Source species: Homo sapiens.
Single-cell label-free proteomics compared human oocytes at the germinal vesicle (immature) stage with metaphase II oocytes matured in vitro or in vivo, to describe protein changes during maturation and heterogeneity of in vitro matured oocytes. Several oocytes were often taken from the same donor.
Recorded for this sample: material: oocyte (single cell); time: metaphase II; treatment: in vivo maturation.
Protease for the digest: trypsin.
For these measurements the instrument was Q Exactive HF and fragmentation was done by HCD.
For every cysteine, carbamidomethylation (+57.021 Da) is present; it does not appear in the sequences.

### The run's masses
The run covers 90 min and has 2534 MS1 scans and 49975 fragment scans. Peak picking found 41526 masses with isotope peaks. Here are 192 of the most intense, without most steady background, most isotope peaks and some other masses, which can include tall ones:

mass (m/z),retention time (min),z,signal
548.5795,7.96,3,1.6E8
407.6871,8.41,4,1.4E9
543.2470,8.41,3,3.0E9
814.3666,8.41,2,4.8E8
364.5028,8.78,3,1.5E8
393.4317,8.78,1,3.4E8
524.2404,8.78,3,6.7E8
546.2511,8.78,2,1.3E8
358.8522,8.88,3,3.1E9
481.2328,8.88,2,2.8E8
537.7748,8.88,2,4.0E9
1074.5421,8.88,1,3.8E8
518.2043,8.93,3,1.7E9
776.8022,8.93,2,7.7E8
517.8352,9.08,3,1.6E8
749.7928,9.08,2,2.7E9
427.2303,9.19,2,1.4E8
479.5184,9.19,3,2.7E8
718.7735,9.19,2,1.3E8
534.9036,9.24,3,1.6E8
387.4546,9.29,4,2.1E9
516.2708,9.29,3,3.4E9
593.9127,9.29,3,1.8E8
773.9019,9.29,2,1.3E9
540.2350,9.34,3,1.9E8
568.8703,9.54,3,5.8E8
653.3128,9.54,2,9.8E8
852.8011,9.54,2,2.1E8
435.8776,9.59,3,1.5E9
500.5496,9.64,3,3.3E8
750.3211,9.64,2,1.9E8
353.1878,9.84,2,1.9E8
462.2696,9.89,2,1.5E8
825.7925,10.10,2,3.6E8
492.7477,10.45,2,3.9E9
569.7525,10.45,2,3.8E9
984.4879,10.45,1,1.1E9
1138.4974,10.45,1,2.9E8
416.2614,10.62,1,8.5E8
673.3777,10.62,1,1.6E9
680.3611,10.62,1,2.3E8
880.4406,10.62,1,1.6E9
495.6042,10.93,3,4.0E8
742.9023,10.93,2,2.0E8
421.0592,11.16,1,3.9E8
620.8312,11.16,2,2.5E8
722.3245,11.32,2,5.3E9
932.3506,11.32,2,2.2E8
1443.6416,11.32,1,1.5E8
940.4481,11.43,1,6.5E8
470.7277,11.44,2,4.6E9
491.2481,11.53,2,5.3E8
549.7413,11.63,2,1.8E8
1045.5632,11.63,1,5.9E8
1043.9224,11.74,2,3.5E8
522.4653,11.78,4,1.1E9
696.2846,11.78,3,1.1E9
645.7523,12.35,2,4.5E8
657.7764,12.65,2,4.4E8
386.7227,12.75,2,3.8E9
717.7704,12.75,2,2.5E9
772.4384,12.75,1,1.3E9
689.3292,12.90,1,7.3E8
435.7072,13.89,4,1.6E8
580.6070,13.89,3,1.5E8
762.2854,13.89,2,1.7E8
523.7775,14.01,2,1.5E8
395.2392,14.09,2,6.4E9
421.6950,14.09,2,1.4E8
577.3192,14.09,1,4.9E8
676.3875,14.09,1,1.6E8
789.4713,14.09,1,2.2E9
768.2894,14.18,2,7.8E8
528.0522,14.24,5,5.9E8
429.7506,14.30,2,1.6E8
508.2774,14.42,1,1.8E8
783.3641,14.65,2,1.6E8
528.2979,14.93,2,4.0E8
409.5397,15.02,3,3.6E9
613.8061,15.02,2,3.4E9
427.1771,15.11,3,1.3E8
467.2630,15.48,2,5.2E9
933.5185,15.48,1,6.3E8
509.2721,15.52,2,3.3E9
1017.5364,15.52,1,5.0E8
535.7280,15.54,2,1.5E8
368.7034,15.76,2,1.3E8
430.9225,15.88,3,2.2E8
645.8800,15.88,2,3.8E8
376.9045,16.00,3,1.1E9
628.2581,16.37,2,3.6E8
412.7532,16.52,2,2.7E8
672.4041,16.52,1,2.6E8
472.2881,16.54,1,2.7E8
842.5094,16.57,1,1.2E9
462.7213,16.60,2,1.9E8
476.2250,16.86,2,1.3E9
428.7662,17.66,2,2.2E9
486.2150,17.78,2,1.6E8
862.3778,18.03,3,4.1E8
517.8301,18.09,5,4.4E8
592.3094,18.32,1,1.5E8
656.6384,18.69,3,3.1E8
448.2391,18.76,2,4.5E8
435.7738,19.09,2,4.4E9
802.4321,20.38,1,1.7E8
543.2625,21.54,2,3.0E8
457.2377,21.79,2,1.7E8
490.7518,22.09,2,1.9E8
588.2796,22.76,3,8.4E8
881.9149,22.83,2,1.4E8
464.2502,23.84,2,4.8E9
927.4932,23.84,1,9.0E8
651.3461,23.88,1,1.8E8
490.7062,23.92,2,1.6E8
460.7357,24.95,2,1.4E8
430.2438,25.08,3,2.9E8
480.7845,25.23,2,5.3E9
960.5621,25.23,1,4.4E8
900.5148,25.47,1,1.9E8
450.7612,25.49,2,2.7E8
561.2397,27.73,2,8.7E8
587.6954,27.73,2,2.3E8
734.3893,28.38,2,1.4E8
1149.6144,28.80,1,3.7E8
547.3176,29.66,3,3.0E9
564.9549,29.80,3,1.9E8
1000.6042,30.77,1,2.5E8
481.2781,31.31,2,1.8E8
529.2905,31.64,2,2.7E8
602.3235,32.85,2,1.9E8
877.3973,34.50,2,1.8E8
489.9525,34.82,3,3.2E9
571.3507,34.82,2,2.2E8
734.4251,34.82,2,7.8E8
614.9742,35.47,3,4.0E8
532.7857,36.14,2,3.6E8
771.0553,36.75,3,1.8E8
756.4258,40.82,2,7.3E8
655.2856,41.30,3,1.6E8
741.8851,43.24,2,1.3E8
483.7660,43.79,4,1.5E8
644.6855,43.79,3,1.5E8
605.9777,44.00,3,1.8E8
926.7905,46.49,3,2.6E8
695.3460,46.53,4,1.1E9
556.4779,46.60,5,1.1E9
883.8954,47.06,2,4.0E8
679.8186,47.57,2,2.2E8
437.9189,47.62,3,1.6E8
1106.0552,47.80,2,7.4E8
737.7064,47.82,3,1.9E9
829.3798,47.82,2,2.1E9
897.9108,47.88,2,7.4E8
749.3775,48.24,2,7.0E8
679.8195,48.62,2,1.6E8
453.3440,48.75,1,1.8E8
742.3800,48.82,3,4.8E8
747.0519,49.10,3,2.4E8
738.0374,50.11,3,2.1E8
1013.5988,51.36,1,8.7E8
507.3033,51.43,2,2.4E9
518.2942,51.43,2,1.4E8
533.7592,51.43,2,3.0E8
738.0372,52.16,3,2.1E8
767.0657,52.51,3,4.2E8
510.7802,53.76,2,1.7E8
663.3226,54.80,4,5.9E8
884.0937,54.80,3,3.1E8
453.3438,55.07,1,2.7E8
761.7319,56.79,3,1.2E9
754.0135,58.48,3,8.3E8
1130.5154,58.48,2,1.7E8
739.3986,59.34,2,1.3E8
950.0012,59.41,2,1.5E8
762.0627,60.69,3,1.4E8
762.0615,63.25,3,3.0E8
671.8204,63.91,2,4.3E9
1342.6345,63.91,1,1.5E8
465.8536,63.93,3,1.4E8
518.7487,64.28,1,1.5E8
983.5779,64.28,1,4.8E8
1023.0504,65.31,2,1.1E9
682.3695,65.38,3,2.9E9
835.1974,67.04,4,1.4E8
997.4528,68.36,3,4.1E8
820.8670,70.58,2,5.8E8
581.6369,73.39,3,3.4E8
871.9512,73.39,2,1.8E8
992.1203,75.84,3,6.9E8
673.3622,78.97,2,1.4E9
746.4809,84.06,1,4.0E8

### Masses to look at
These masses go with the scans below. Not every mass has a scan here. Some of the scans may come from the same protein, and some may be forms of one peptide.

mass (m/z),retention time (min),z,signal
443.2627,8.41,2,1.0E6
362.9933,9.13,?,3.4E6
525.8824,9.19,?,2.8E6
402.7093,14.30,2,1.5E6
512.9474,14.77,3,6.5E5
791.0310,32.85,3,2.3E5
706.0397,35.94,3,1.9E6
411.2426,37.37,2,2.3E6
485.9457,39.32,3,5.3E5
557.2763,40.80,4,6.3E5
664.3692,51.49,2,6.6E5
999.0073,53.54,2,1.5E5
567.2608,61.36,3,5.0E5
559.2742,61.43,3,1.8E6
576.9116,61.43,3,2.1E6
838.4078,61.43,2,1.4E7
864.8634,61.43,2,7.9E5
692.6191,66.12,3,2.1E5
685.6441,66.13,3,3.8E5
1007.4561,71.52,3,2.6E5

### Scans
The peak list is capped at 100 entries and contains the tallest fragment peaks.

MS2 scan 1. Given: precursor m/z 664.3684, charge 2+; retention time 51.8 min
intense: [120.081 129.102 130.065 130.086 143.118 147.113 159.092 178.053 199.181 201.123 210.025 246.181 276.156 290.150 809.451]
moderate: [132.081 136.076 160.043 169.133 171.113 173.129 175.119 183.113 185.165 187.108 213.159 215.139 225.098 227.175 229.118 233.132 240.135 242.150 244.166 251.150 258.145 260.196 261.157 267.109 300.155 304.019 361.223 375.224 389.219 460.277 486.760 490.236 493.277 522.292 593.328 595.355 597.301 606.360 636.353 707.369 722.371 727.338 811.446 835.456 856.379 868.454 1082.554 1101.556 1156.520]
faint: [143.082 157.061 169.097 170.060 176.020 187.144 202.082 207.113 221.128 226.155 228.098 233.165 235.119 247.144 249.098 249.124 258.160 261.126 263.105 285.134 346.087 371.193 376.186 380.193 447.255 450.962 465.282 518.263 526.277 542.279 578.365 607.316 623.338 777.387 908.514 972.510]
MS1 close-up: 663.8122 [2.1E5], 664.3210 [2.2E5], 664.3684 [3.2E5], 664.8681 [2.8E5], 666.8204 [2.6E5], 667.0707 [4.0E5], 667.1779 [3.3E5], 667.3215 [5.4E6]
What it could be:
* LLEHLFDVDVK (very high, 99%)
Marked peaks:
147.113  y_1+
246.181  y_2+
460.277  y_4+
722.371  y_6+
835.456  y_7+
972.510  y_8+
486.760  y_8++
1101.556  y_9+
227.175  b_2+
493.277  b_4+
606.360  b_5+
868.454  b_7+
1082.554  b_9+
129.102  y_1-H2O+
130.086  y_1-NH3+
542.279  y_9-H2O++
199.181  a_2+
465.282  a_4+
578.365  a_5+
376.186  LFD internal
380.193  LEH internal
120.081  Imm-F

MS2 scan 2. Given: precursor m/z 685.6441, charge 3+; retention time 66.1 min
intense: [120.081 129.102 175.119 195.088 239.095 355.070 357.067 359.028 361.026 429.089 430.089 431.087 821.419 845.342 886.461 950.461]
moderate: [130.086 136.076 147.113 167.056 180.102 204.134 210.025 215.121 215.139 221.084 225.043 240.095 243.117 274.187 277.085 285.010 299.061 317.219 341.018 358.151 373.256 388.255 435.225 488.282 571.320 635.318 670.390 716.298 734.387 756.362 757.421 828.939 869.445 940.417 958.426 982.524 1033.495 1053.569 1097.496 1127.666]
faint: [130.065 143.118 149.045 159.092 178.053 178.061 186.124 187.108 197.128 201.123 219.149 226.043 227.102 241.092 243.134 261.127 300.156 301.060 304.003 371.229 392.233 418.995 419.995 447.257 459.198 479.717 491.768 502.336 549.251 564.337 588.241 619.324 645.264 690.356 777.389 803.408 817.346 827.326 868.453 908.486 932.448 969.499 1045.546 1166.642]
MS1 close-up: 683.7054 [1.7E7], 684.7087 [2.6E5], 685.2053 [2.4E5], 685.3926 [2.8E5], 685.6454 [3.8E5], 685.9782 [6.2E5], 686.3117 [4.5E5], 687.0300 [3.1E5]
What it could be:
* GHYTEGAELM[Oxidation]ESVM[Oxidation]DVVR (very high, 99%)
Marked peaks:
175.119  y_1+
274.187  y_2+
373.256  y_3+
488.282  y_4+
635.318  y_5+
734.387  y_6+
821.419  y_7+
950.461  y_8+
1097.496  y_9+
549.251  y_9++
195.088  b_2+
358.151  b_3+
459.198  b_4+
588.241  b_5+
645.264  b_6+
716.298  b_7+
845.342  b_8+
958.426  b_9+
479.717  b_9++
571.320  y_5-CH4SO+
670.390  y_6-CH4SO+
757.421  y_7-CH4SO+
803.408  y_7-H2O+
886.461  y_8-CH4SO+
932.448  y_8-H2O+
1033.495  y_9-CH4SO+
827.326  b_8-H2O+
940.417  b_9-H2O+
817.346  a_8+
136.076  Imm-Y

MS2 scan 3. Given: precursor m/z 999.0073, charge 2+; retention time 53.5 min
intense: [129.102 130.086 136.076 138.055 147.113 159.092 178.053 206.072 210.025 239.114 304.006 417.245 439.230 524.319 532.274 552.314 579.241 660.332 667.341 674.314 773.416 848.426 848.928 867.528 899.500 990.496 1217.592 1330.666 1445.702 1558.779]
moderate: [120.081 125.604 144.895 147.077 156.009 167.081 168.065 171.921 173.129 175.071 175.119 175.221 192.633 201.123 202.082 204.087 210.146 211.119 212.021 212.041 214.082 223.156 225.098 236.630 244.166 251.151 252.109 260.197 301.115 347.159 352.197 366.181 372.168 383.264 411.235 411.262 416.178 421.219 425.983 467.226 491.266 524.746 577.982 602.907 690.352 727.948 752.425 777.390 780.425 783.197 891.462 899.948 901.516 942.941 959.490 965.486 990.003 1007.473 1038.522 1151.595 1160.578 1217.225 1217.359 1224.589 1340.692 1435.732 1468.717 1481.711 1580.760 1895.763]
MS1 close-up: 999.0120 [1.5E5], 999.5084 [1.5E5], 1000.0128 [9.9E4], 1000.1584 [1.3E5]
What it could be:
* SLTHLDLGSNWLQDNGVK (very high, 99%)
Marked peaks:
147.113  y_1+
417.245  y_4+
532.274  y_5+
660.332  y_6+
773.416  y_7+
959.490  y_8+
1160.578  y_10+
1217.592  y_11+
1330.666  y_12+
1445.702  y_13+
1558.779  y_14+
848.426  y_15++
201.123  b_2+
439.230  b_4+
552.314  b_5+
667.341  b_6+
780.425  b_7+
1038.522  b_10+
1580.760  b_14+
129.102  y_1-H2O+
130.086  y_1-NH3+
421.219  b_4-H2O+
173.129  a_2+
411.235  a_4+
524.319  a_5+
752.425  a_7+
990.003  precursor-H2O++
990.496  precursor-NH3++
352.197  LTH internal
467.226  THLD internal
159.092  Imm-W
848.928  y_15++ iso1

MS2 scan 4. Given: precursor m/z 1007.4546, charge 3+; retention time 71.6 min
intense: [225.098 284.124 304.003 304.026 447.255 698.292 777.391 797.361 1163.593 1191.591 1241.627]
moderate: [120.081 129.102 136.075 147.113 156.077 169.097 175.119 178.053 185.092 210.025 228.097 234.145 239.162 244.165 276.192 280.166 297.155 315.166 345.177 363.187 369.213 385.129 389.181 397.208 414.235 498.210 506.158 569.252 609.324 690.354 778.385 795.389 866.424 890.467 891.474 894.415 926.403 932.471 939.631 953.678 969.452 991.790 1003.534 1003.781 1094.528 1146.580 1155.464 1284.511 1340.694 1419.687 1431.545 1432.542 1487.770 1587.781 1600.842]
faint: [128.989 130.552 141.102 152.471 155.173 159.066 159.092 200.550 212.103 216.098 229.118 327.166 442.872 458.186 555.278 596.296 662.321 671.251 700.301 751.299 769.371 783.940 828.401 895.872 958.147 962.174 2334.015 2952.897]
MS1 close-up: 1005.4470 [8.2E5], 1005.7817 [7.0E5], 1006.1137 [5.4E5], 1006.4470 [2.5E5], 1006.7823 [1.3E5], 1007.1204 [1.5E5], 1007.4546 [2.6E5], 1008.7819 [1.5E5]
What it could be: none found
Several fragments fit a peptide of similar m/z: NTVVLFVPQQEAWVVER, charge 2, m/z 1007.54; its peaks: y_1+ 175.119, b_2+ 216.098, b_3+ 315.166, b_4+ 414.235, y_10+ 1241.627, y_11+ 1340.694, y_12+ 1487.770, y_13+ 1600.842

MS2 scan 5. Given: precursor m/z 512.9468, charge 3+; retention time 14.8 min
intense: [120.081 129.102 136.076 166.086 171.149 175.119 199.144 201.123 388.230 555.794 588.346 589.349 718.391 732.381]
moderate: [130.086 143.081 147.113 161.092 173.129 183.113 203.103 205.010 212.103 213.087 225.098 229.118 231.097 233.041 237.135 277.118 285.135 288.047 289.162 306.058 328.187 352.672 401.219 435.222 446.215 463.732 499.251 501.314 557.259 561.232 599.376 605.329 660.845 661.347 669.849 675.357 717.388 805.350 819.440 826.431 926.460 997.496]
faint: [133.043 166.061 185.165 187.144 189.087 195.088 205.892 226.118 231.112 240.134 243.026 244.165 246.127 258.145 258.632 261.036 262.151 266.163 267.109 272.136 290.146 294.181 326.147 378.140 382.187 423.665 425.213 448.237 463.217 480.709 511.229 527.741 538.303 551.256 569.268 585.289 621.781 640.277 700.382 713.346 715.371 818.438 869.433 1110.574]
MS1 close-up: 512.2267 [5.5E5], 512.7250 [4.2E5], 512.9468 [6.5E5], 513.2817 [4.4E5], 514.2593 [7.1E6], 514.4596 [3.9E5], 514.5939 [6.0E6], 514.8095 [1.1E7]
What it could be:
* VVEVLAGHGHLYSR (very high, 99%)
Marked peaks:
175.119  y_1+
262.151  y_2+
425.213  y_3+
538.303  y_4+
675.357  y_5+
732.381  y_6+
869.433  y_7+
435.222  y_7++
926.460  y_8+
463.732  y_8++
997.496  y_9+
499.251  y_9++
1110.574  y_10+
555.794  y_10++
605.329  y_11++
669.849  y_12++
199.144  b_2+
328.187  b_3+
660.845  y_12-H2O++
171.149  a_2+
136.076  Imm-Y
661.347  y_12-H2O++ iso1

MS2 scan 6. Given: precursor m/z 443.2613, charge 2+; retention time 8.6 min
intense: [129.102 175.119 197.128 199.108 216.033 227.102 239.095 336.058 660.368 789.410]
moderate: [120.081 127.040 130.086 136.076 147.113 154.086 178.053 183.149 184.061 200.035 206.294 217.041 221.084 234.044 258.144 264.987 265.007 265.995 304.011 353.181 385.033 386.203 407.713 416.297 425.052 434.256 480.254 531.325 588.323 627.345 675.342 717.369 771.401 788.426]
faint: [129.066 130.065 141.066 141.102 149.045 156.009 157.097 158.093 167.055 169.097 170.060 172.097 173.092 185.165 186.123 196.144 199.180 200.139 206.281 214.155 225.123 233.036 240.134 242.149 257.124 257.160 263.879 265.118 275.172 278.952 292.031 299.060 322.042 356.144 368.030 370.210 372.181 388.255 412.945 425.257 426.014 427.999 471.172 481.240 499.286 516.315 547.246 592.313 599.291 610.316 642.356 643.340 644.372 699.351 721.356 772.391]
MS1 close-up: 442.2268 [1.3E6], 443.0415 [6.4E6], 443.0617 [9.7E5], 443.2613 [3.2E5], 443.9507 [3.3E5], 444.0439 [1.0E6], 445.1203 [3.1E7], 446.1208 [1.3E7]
What it could be:
* QLQQLQK (high, 90%)
Marked peaks:
147.113  y_1+
275.172  y_2+
388.255  y_3+
516.315  y_4+
644.372  y_5+
242.149  b_2+
370.210  b_3+
129.102  y_1-H2O+
130.086  y_1-NH3+
257.160  y_2-H2O+
258.144  y_2-NH3+
499.286  y_4-NH3+
627.345  y_5-NH3+
225.123  b_2-NH3+
353.181  b_3-NH3+
480.254  b_4-H2O+
481.240  b_4-NH3+
214.155  a_2+
434.256  precursor-H2O++

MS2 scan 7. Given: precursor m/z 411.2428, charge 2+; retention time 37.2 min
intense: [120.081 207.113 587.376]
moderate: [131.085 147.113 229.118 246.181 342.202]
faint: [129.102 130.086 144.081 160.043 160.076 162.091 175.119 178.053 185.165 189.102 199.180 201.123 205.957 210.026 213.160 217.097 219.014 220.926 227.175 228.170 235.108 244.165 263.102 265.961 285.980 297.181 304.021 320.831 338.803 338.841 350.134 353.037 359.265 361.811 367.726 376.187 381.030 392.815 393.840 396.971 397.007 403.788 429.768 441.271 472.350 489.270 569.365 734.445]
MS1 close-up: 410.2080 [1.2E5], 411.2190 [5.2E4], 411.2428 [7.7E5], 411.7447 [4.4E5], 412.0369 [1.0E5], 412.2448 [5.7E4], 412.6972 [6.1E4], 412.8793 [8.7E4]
What it could be:
* SFDLLVK (very high, 99%)
Marked peaks:
147.113  y_1+
246.181  y_2+
359.265  y_3+
472.350  y_4+
587.376  y_5+
734.445  y_6+
367.726  y_6++
235.108  b_2+
350.134  b_3+
129.102  y_1-H2O+
130.086  y_1-NH3+
228.170  y_2-H2O+
569.365  y_5-H2O+
217.097  b_2-H2O+
207.113  a_2+
185.165  LV-CO internal
199.180  LL-CO internal
201.123  DL-CO internal
213.160  LV internal
227.175  LL internal
229.118  DL internal
263.102  FD internal
342.202  DLL internal
376.187  FDL internal
441.271  DLLV internal
489.270  FDLL internal
120.081  Imm-F

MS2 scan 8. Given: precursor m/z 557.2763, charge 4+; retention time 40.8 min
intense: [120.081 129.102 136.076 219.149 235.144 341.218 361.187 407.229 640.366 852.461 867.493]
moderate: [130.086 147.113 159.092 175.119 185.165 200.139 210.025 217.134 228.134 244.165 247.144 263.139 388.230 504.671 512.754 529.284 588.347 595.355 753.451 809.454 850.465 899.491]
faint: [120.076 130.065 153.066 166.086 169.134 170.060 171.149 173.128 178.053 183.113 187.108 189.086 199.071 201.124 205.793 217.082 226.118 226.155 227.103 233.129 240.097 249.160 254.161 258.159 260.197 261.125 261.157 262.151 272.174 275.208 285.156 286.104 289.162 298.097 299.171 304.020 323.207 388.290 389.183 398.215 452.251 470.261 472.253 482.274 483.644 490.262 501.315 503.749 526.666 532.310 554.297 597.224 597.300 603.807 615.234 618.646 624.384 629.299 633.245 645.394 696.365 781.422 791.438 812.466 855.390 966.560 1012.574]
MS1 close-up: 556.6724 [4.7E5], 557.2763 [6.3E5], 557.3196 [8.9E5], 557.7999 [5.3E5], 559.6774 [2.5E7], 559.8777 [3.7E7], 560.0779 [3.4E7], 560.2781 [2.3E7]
What it could be:
* CHFTSLSSEYLSTSLLHNK with an M+2 precursor (high, 95%)
Marked peaks:
147.113  y_1+
261.157  y_2+
398.215  y_3+
624.384  y_5+
812.466  y_7+
899.491  y_8+
1012.574  y_9+
696.365  y_12++
298.097  b_2+
633.245  b_5+
129.102  y_1-H2O+
130.086  y_1-NH3+
615.234  b_5-H2O+
120.081  Imm-F
136.076  Imm-Y

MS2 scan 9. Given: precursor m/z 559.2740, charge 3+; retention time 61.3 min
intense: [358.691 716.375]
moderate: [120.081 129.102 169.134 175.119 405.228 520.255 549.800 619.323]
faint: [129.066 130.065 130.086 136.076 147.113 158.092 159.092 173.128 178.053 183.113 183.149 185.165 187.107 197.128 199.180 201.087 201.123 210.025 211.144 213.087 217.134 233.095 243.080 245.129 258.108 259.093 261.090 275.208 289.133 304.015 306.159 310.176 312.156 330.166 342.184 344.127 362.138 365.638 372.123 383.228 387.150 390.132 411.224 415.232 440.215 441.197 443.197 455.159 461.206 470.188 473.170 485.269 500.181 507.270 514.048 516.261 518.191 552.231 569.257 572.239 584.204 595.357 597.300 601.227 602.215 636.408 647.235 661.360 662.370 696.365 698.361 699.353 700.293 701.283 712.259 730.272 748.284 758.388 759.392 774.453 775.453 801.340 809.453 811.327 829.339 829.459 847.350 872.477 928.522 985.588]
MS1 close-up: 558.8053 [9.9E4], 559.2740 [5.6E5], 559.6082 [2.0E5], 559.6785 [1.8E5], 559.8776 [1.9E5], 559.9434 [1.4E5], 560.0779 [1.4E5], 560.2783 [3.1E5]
What it could be:
* GAEEMETVIPVDVMR (very high, 99%)
Marked peaks:
175.119  y_1+
306.159  y_2+
405.228  y_3+
520.255  y_4+
619.323  y_5+
716.375  y_6+
358.691  y_6++
829.459  y_7+
415.232  y_7++
928.522  y_8+
129.066  b_2+
258.108  b_3+
387.150  b_4+
518.191  b_5+
647.235  b_6+
748.284  b_7+
847.350  b_8+
158.092  y_1-NH3+
289.133  y_2-NH3+
698.361  y_6-H2O+
699.353  y_6-NH3+
500.181  b_5-H2O+
730.272  b_7-H2O+
829.339  b_8-H2O+
169.134  PV-CO internal
173.128  TV-CO internal
183.113  TV-H2O internal
183.149  IP-CO internal
197.128  PV internal
201.087  AE internal
201.123  TV internal
211.144  IP internal
233.095  EM-CO internal
243.080  EM-H2O internal
259.093  EE internal
261.090  EM internal
312.156  PVD internal
330.166  ETV internal
344.127  MET-H2O internal
362.138  MET internal
372.123  EEM-H2O internal
390.132  EEM internal
411.224  PVDV internal
461.206  METV internal

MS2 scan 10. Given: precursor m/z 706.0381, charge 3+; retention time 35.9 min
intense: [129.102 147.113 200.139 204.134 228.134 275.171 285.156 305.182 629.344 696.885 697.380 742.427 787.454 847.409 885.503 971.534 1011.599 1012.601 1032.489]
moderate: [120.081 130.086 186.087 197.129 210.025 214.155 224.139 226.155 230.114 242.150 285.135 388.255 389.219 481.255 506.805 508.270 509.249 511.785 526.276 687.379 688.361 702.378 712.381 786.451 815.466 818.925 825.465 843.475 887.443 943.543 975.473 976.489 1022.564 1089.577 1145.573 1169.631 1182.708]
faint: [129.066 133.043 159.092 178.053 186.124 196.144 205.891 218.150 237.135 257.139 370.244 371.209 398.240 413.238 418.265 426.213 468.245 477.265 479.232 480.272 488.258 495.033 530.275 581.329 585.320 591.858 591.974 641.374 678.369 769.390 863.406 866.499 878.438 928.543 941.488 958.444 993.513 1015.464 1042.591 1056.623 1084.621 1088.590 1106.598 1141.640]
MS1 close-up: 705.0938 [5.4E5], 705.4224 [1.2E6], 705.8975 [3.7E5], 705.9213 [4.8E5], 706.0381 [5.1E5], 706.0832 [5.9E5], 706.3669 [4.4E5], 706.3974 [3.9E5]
What it could be:
* MREIVLTQIGQCGNQIGAK (very high, 99%)
Marked peaks:
147.113  y_1+
218.150  y_2+
275.171  y_3+
388.255  y_4+
687.379  y_7+
847.409  y_8+
975.473  y_9+
1032.489  y_10+
1145.573  y_11+
530.275  b_4+
629.344  b_5+
742.427  b_6+
843.475  b_7+
971.534  b_8+
1084.621  b_9+
1141.640  b_10+
129.102  y_1-H2O+
130.086  y_1-NH3+
200.139  y_2-H2O+
370.244  y_4-H2O+
958.444  y_9-NH3+
1015.464  y_10-NH3+
825.465  b_7-H2O+
413.238  b_7-H2O++
477.265  b_8-H2O++
976.489  b_18-H2O++
943.543  a_8+
1056.623  a_9+
133.043  Imm-C(cam)
Likely co-fragmented peptide: QLFHPEQLITGK, charge 2, m/z 705.89; its peaks: y_2+ 204.134, b_2+ 242.150, y_3+ 305.182, b_3+ 389.219, y_4+ 418.265, b_4+ 526.276, y_8+ 885.503, b_8+ 993.513, y_9+ 1022.564, b_9+ 1106.598, y_10+ 1169.631

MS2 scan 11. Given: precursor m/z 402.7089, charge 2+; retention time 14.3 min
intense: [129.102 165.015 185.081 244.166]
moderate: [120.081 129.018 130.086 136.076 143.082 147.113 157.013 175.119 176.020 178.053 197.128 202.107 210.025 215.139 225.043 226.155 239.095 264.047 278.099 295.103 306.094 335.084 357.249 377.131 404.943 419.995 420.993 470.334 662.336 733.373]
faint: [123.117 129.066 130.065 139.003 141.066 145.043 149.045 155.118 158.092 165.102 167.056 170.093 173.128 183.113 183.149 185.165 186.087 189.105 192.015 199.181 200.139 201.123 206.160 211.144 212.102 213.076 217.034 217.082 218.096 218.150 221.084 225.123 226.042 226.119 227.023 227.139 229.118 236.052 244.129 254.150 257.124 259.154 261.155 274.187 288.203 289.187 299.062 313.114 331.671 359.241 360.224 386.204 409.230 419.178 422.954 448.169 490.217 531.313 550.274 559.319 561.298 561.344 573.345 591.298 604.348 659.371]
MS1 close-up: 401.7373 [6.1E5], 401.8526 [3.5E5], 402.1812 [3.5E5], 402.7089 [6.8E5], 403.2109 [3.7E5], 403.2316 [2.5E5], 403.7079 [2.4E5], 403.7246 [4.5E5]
What it could be:
* AACDLVR (very low, 35%)
* something unlisted (moderate, 65%)
Marked peaks:
175.119  y_1+
274.187  y_2+
662.336  y_5+
331.671  y_5++
733.373  y_6+
143.082  b_2+
158.092  y_1-NH3+

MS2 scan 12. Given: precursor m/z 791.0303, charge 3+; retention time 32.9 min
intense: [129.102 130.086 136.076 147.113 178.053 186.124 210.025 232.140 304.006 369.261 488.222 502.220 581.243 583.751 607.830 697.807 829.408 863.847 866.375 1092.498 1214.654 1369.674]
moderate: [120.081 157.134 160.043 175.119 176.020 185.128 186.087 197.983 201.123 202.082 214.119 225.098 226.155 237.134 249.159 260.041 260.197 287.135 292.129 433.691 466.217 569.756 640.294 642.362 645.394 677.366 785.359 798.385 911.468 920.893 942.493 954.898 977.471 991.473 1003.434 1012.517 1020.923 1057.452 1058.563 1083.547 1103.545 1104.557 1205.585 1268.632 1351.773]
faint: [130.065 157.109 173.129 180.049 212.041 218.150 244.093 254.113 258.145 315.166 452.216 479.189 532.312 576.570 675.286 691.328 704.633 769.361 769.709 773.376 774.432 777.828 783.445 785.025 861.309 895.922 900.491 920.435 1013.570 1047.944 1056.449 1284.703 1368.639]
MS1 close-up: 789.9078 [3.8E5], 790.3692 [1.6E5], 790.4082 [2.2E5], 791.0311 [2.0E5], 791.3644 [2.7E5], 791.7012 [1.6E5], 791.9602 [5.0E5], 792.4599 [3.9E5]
What it could be:
* RGHDDLGDHYLDCGDLSNALK (very high, 99%)
Marked peaks:
147.113  y_1+
260.197  y_2+
532.312  y_5+
645.394  y_6+
977.471  y_9+
1092.498  y_10+
1205.585  y_11+
1368.639  y_12+
895.922  y_16++
466.217  b_4+
581.243  b_5+
866.375  b_8+
433.691  b_8++
1003.434  b_9+
502.220  b_9++
583.751  b_10++
640.294  b_11++
697.807  b_12++
777.828  b_13++
863.847  b_15++
1020.923  b_18++
1056.449  b_19++
129.102  y_1-H2O+
130.086  y_1-NH3+
258.145  y_5-NH3++
225.098  b_4-NH3++
954.898  b_17-H2O++
785.025  precursor-H2O+++
785.359  precursor-NH3+++
315.166  LSN internal
136.076  Imm-Y

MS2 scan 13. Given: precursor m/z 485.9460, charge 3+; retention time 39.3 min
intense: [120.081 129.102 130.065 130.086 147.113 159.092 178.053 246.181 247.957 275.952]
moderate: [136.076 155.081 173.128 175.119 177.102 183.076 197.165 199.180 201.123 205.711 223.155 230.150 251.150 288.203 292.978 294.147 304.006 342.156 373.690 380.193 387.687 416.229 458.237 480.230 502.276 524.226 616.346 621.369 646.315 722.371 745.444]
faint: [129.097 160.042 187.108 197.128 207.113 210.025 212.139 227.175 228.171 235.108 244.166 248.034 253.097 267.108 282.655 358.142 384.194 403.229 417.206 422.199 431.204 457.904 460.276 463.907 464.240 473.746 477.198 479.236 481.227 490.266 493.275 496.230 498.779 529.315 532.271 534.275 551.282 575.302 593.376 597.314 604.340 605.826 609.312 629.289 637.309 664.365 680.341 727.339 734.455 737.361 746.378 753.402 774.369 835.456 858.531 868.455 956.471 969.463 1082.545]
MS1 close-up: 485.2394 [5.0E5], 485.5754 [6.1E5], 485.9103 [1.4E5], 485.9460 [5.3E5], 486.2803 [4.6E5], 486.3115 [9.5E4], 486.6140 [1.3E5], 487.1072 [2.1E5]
Against scan 1, the neutral mass is about 128.09 Da heavier. Shared peaks include scan 1's y_1+, y_2+, y_4+, y_6+ and y_7+. Moved by the same mass: that scan's b_4+ to 621.369 (b_5+ here), b_5+ to 734.455 (b_6+ here).
What it could be:
* KLLEHLFDVDVK (very high, 99%)
Marked peaks:
147.113  y_1+
246.181  y_2+
460.276  y_4+
575.302  y_5+
722.371  y_6+
835.456  y_7+
551.282  y_9++
664.365  y_11++
621.369  b_5+
734.455  b_6+
498.779  b_8++
605.826  b_10++
129.102  y_1-H2O+
130.086  y_1-NH3+
228.171  y_2-H2O+
604.340  b_5-NH3+
490.266  b_8-NH3++
597.314  b_10-NH3++
593.376  a_5+
380.193  LEH internal
477.198  FDVD internal
493.275  LLEH internal
120.081  Imm-F

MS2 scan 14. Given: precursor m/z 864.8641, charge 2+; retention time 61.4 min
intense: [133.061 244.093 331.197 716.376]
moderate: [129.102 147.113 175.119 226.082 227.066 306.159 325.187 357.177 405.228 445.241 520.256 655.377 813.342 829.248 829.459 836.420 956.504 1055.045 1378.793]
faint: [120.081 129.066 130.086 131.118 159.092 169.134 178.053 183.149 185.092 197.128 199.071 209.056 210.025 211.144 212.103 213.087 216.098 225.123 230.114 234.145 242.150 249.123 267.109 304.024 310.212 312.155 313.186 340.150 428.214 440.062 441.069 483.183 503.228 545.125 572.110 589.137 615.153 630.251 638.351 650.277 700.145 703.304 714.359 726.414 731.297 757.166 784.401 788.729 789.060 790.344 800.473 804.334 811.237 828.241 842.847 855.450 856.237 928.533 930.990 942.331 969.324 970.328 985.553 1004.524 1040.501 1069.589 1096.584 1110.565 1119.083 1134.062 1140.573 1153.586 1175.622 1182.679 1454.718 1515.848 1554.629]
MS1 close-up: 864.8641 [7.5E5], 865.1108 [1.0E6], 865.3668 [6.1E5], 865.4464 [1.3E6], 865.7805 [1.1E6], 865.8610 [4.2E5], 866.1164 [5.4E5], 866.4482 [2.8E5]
Compared with scan 9, this peptide measures about 52.91 Da heavier. The peaks in common include scan 9's b_2+, y_1+, y_2+, y_3+, y_4+, y_6+, y_7+ and y_8+. Moved by the same mass: scan 9's b_4+ to 440.062, b_6+ to 700.145.
What it could be:
* GAEEMETVIPVDVMR + an iron(III) ion in place of three protons (+52.911 Da) (site open) (high, 90%)
Marked peaks:
175.119  y_1+
306.159  y_2+
405.228  y_3+
520.256  y_4+
716.376  y_6+
829.459  y_7+
928.533  y_8+
129.066  b_2+
440.062  b_4+
700.145  b_6+
503.228  y_4-NH3+

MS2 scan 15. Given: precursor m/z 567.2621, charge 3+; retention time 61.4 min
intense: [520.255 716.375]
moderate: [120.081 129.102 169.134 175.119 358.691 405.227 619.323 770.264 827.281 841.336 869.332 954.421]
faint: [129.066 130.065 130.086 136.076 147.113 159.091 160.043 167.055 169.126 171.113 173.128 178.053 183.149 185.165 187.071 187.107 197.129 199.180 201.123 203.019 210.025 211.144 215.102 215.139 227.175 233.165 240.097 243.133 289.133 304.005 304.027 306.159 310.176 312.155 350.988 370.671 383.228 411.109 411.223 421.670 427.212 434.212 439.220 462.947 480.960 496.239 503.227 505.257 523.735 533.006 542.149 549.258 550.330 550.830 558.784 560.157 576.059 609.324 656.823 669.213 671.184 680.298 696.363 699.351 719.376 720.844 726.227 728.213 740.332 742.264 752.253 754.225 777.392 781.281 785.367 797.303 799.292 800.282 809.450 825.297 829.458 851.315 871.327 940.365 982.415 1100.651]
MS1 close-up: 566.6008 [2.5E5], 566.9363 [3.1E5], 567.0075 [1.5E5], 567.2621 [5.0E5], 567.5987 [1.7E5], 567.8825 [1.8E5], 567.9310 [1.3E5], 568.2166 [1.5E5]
Relative to scan 9, the neutral mass is about 23.96 Da heavier. The peaks in common include that scan's y_1+, y_2+, y_3+, y_4+, y_5+, y_6+, y_6++ and y_7+. Moved by the same mass: that scan's b_4+ to 411.109, b_5+ to 542.149.
What it could be:
* GAEEMETVIPVDVMR, carrying an aluminium ion in place of three protons (+23.958 Da) at an undetermined site (high, 90%)
Marked peaks:
175.119  y_1+
306.159  y_2+
405.227  y_3+
520.255  y_4+
619.323  y_5+
716.375  y_6+
358.691  y_6++
829.458  y_7+
129.066  b_2+
411.109  b_4+
542.149  b_5+
289.133  y_2-NH3+
503.227  y_4-NH3+
699.351  y_6-NH3+
754.225  b_7-H2O+
169.134  PV-CO internal
173.128  TV-CO internal
183.149  IP-CO internal
187.107  VD-CO internal
197.129  PV internal
201.123  TV internal
211.144  IP internal
215.102  VD internal
312.155  PVD internal
411.223  PVDV internal

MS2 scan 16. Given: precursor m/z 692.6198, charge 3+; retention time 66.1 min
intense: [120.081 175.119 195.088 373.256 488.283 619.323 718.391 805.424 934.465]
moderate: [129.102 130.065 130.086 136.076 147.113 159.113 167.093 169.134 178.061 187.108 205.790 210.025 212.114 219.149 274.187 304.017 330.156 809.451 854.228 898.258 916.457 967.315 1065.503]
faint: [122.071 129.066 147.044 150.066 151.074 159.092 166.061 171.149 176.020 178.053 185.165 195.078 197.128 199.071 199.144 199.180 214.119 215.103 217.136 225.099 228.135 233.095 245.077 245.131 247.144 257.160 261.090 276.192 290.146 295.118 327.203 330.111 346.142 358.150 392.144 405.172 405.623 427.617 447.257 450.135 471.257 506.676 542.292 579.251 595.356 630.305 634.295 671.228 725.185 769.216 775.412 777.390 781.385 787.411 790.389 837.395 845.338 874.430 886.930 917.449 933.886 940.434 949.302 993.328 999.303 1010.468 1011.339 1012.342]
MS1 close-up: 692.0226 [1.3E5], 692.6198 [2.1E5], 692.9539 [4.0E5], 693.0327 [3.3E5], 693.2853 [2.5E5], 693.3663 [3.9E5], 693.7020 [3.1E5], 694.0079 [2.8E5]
Compared with scan 2, this peptide measures about 20.93 Da heavier. Shared peaks include scan 2's b_2+, b_3+, y_1+, y_2+, y_3+ and y_4+.
What it could be:
* GHYTEGAELMESVMDVVR, carrying an iron(III) ion in place of three protons (+52.911 Da) at an undetermined site (high, 90%)
Marked peaks:
175.119  y_1+
274.187  y_2+
373.256  y_3+
488.283  y_4+
619.323  y_5+
718.391  y_6+
805.424  y_7+
934.465  y_8+
1065.503  y_9+
195.088  b_2+
358.150  b_3+
769.216  b_7+
898.258  b_8+
1011.339  b_9+
257.160  y_2-NH3+
471.257  y_4-NH3+
787.411  y_7-H2O+
916.457  y_8-H2O+
993.328  b_9-H2O+
167.093  a_2+
330.156  a_3+
129.066  GA internal
159.113  SV-CO internal
171.149  VV-CO internal
187.108  SV internal
199.144  VV internal
215.103  DV internal
217.136  LM-CO internal
233.095  ME-CO internal
245.131  LM internal
261.090  ME internal
346.142  VMD internal
136.076  Imm-Y
1012.342  b_9+ iso1

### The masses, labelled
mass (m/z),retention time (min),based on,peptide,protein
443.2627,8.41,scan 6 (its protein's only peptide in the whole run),QLQQLQK,TPRXL (rests on one peptide)
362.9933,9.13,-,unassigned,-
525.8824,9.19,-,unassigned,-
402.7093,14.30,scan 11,AACDLVR (only a guess),-
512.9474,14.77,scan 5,VVEVLAGHGHLYSR,FASN
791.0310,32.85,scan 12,RGHDDLGDHYLDCGDLSNALK,GPS1
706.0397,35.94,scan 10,MREIVLTQIGQCGNQIGAK,TUBB8
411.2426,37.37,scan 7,SFDLLVK,CACYBP
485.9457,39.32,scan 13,KLLEHLFDVDVK,NLRP14
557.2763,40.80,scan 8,CHFTSLSSEYLSTSLLHNK with an M+2 precursor,NLRP14
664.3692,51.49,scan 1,LLEHLFDVDVK,NLRP14
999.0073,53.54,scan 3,SLTHLDLGSNWLQDNGVK,NLRP14
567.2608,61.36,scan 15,"GAEEMETVIPVDVMR, carrying an aluminium ion in place of three protons (+23.958 Da) at an undetermined site",PARK7
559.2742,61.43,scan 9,GAEEMETVIPVDVMR,PARK7
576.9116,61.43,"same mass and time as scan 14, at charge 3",GAEEMETVIPVDVMR with an iron(III) ion in place of three protons (+52.911 Da) (unlocalised),PARK7
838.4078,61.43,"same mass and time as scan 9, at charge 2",GAEEMETVIPVDVMR,PARK7
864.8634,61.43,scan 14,"GAEEMETVIPVDVMR and an iron(III) ion in place of three protons (+52.911 Da), position not fixed by the fragments",PARK7
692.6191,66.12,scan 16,"GHYTEGAELMESVMDVVR and an iron(III) ion in place of three protons (+52.911 Da), position not fixed by the fragments",TUBB8
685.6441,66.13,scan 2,GHYTEGAELM[Oxidation]ESVM[Oxidation]DVVR,TUBB8
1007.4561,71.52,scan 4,unassigned,-

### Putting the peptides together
- Scans 1, 3, 8 and 13: 4 peptides of NACHT, LRR and PYD domains-containing protein 14 (NLRP14, Q86W24). These scans cover residues 160-171 and 882-918 of its 1093 residues.
- Scans 2, 10 and 16: 2 peptides of Tubulin beta-8 chain (TUBB8, Q3ZCM7). These scans cover residues 1-19 and 104-121 of its 444 residues.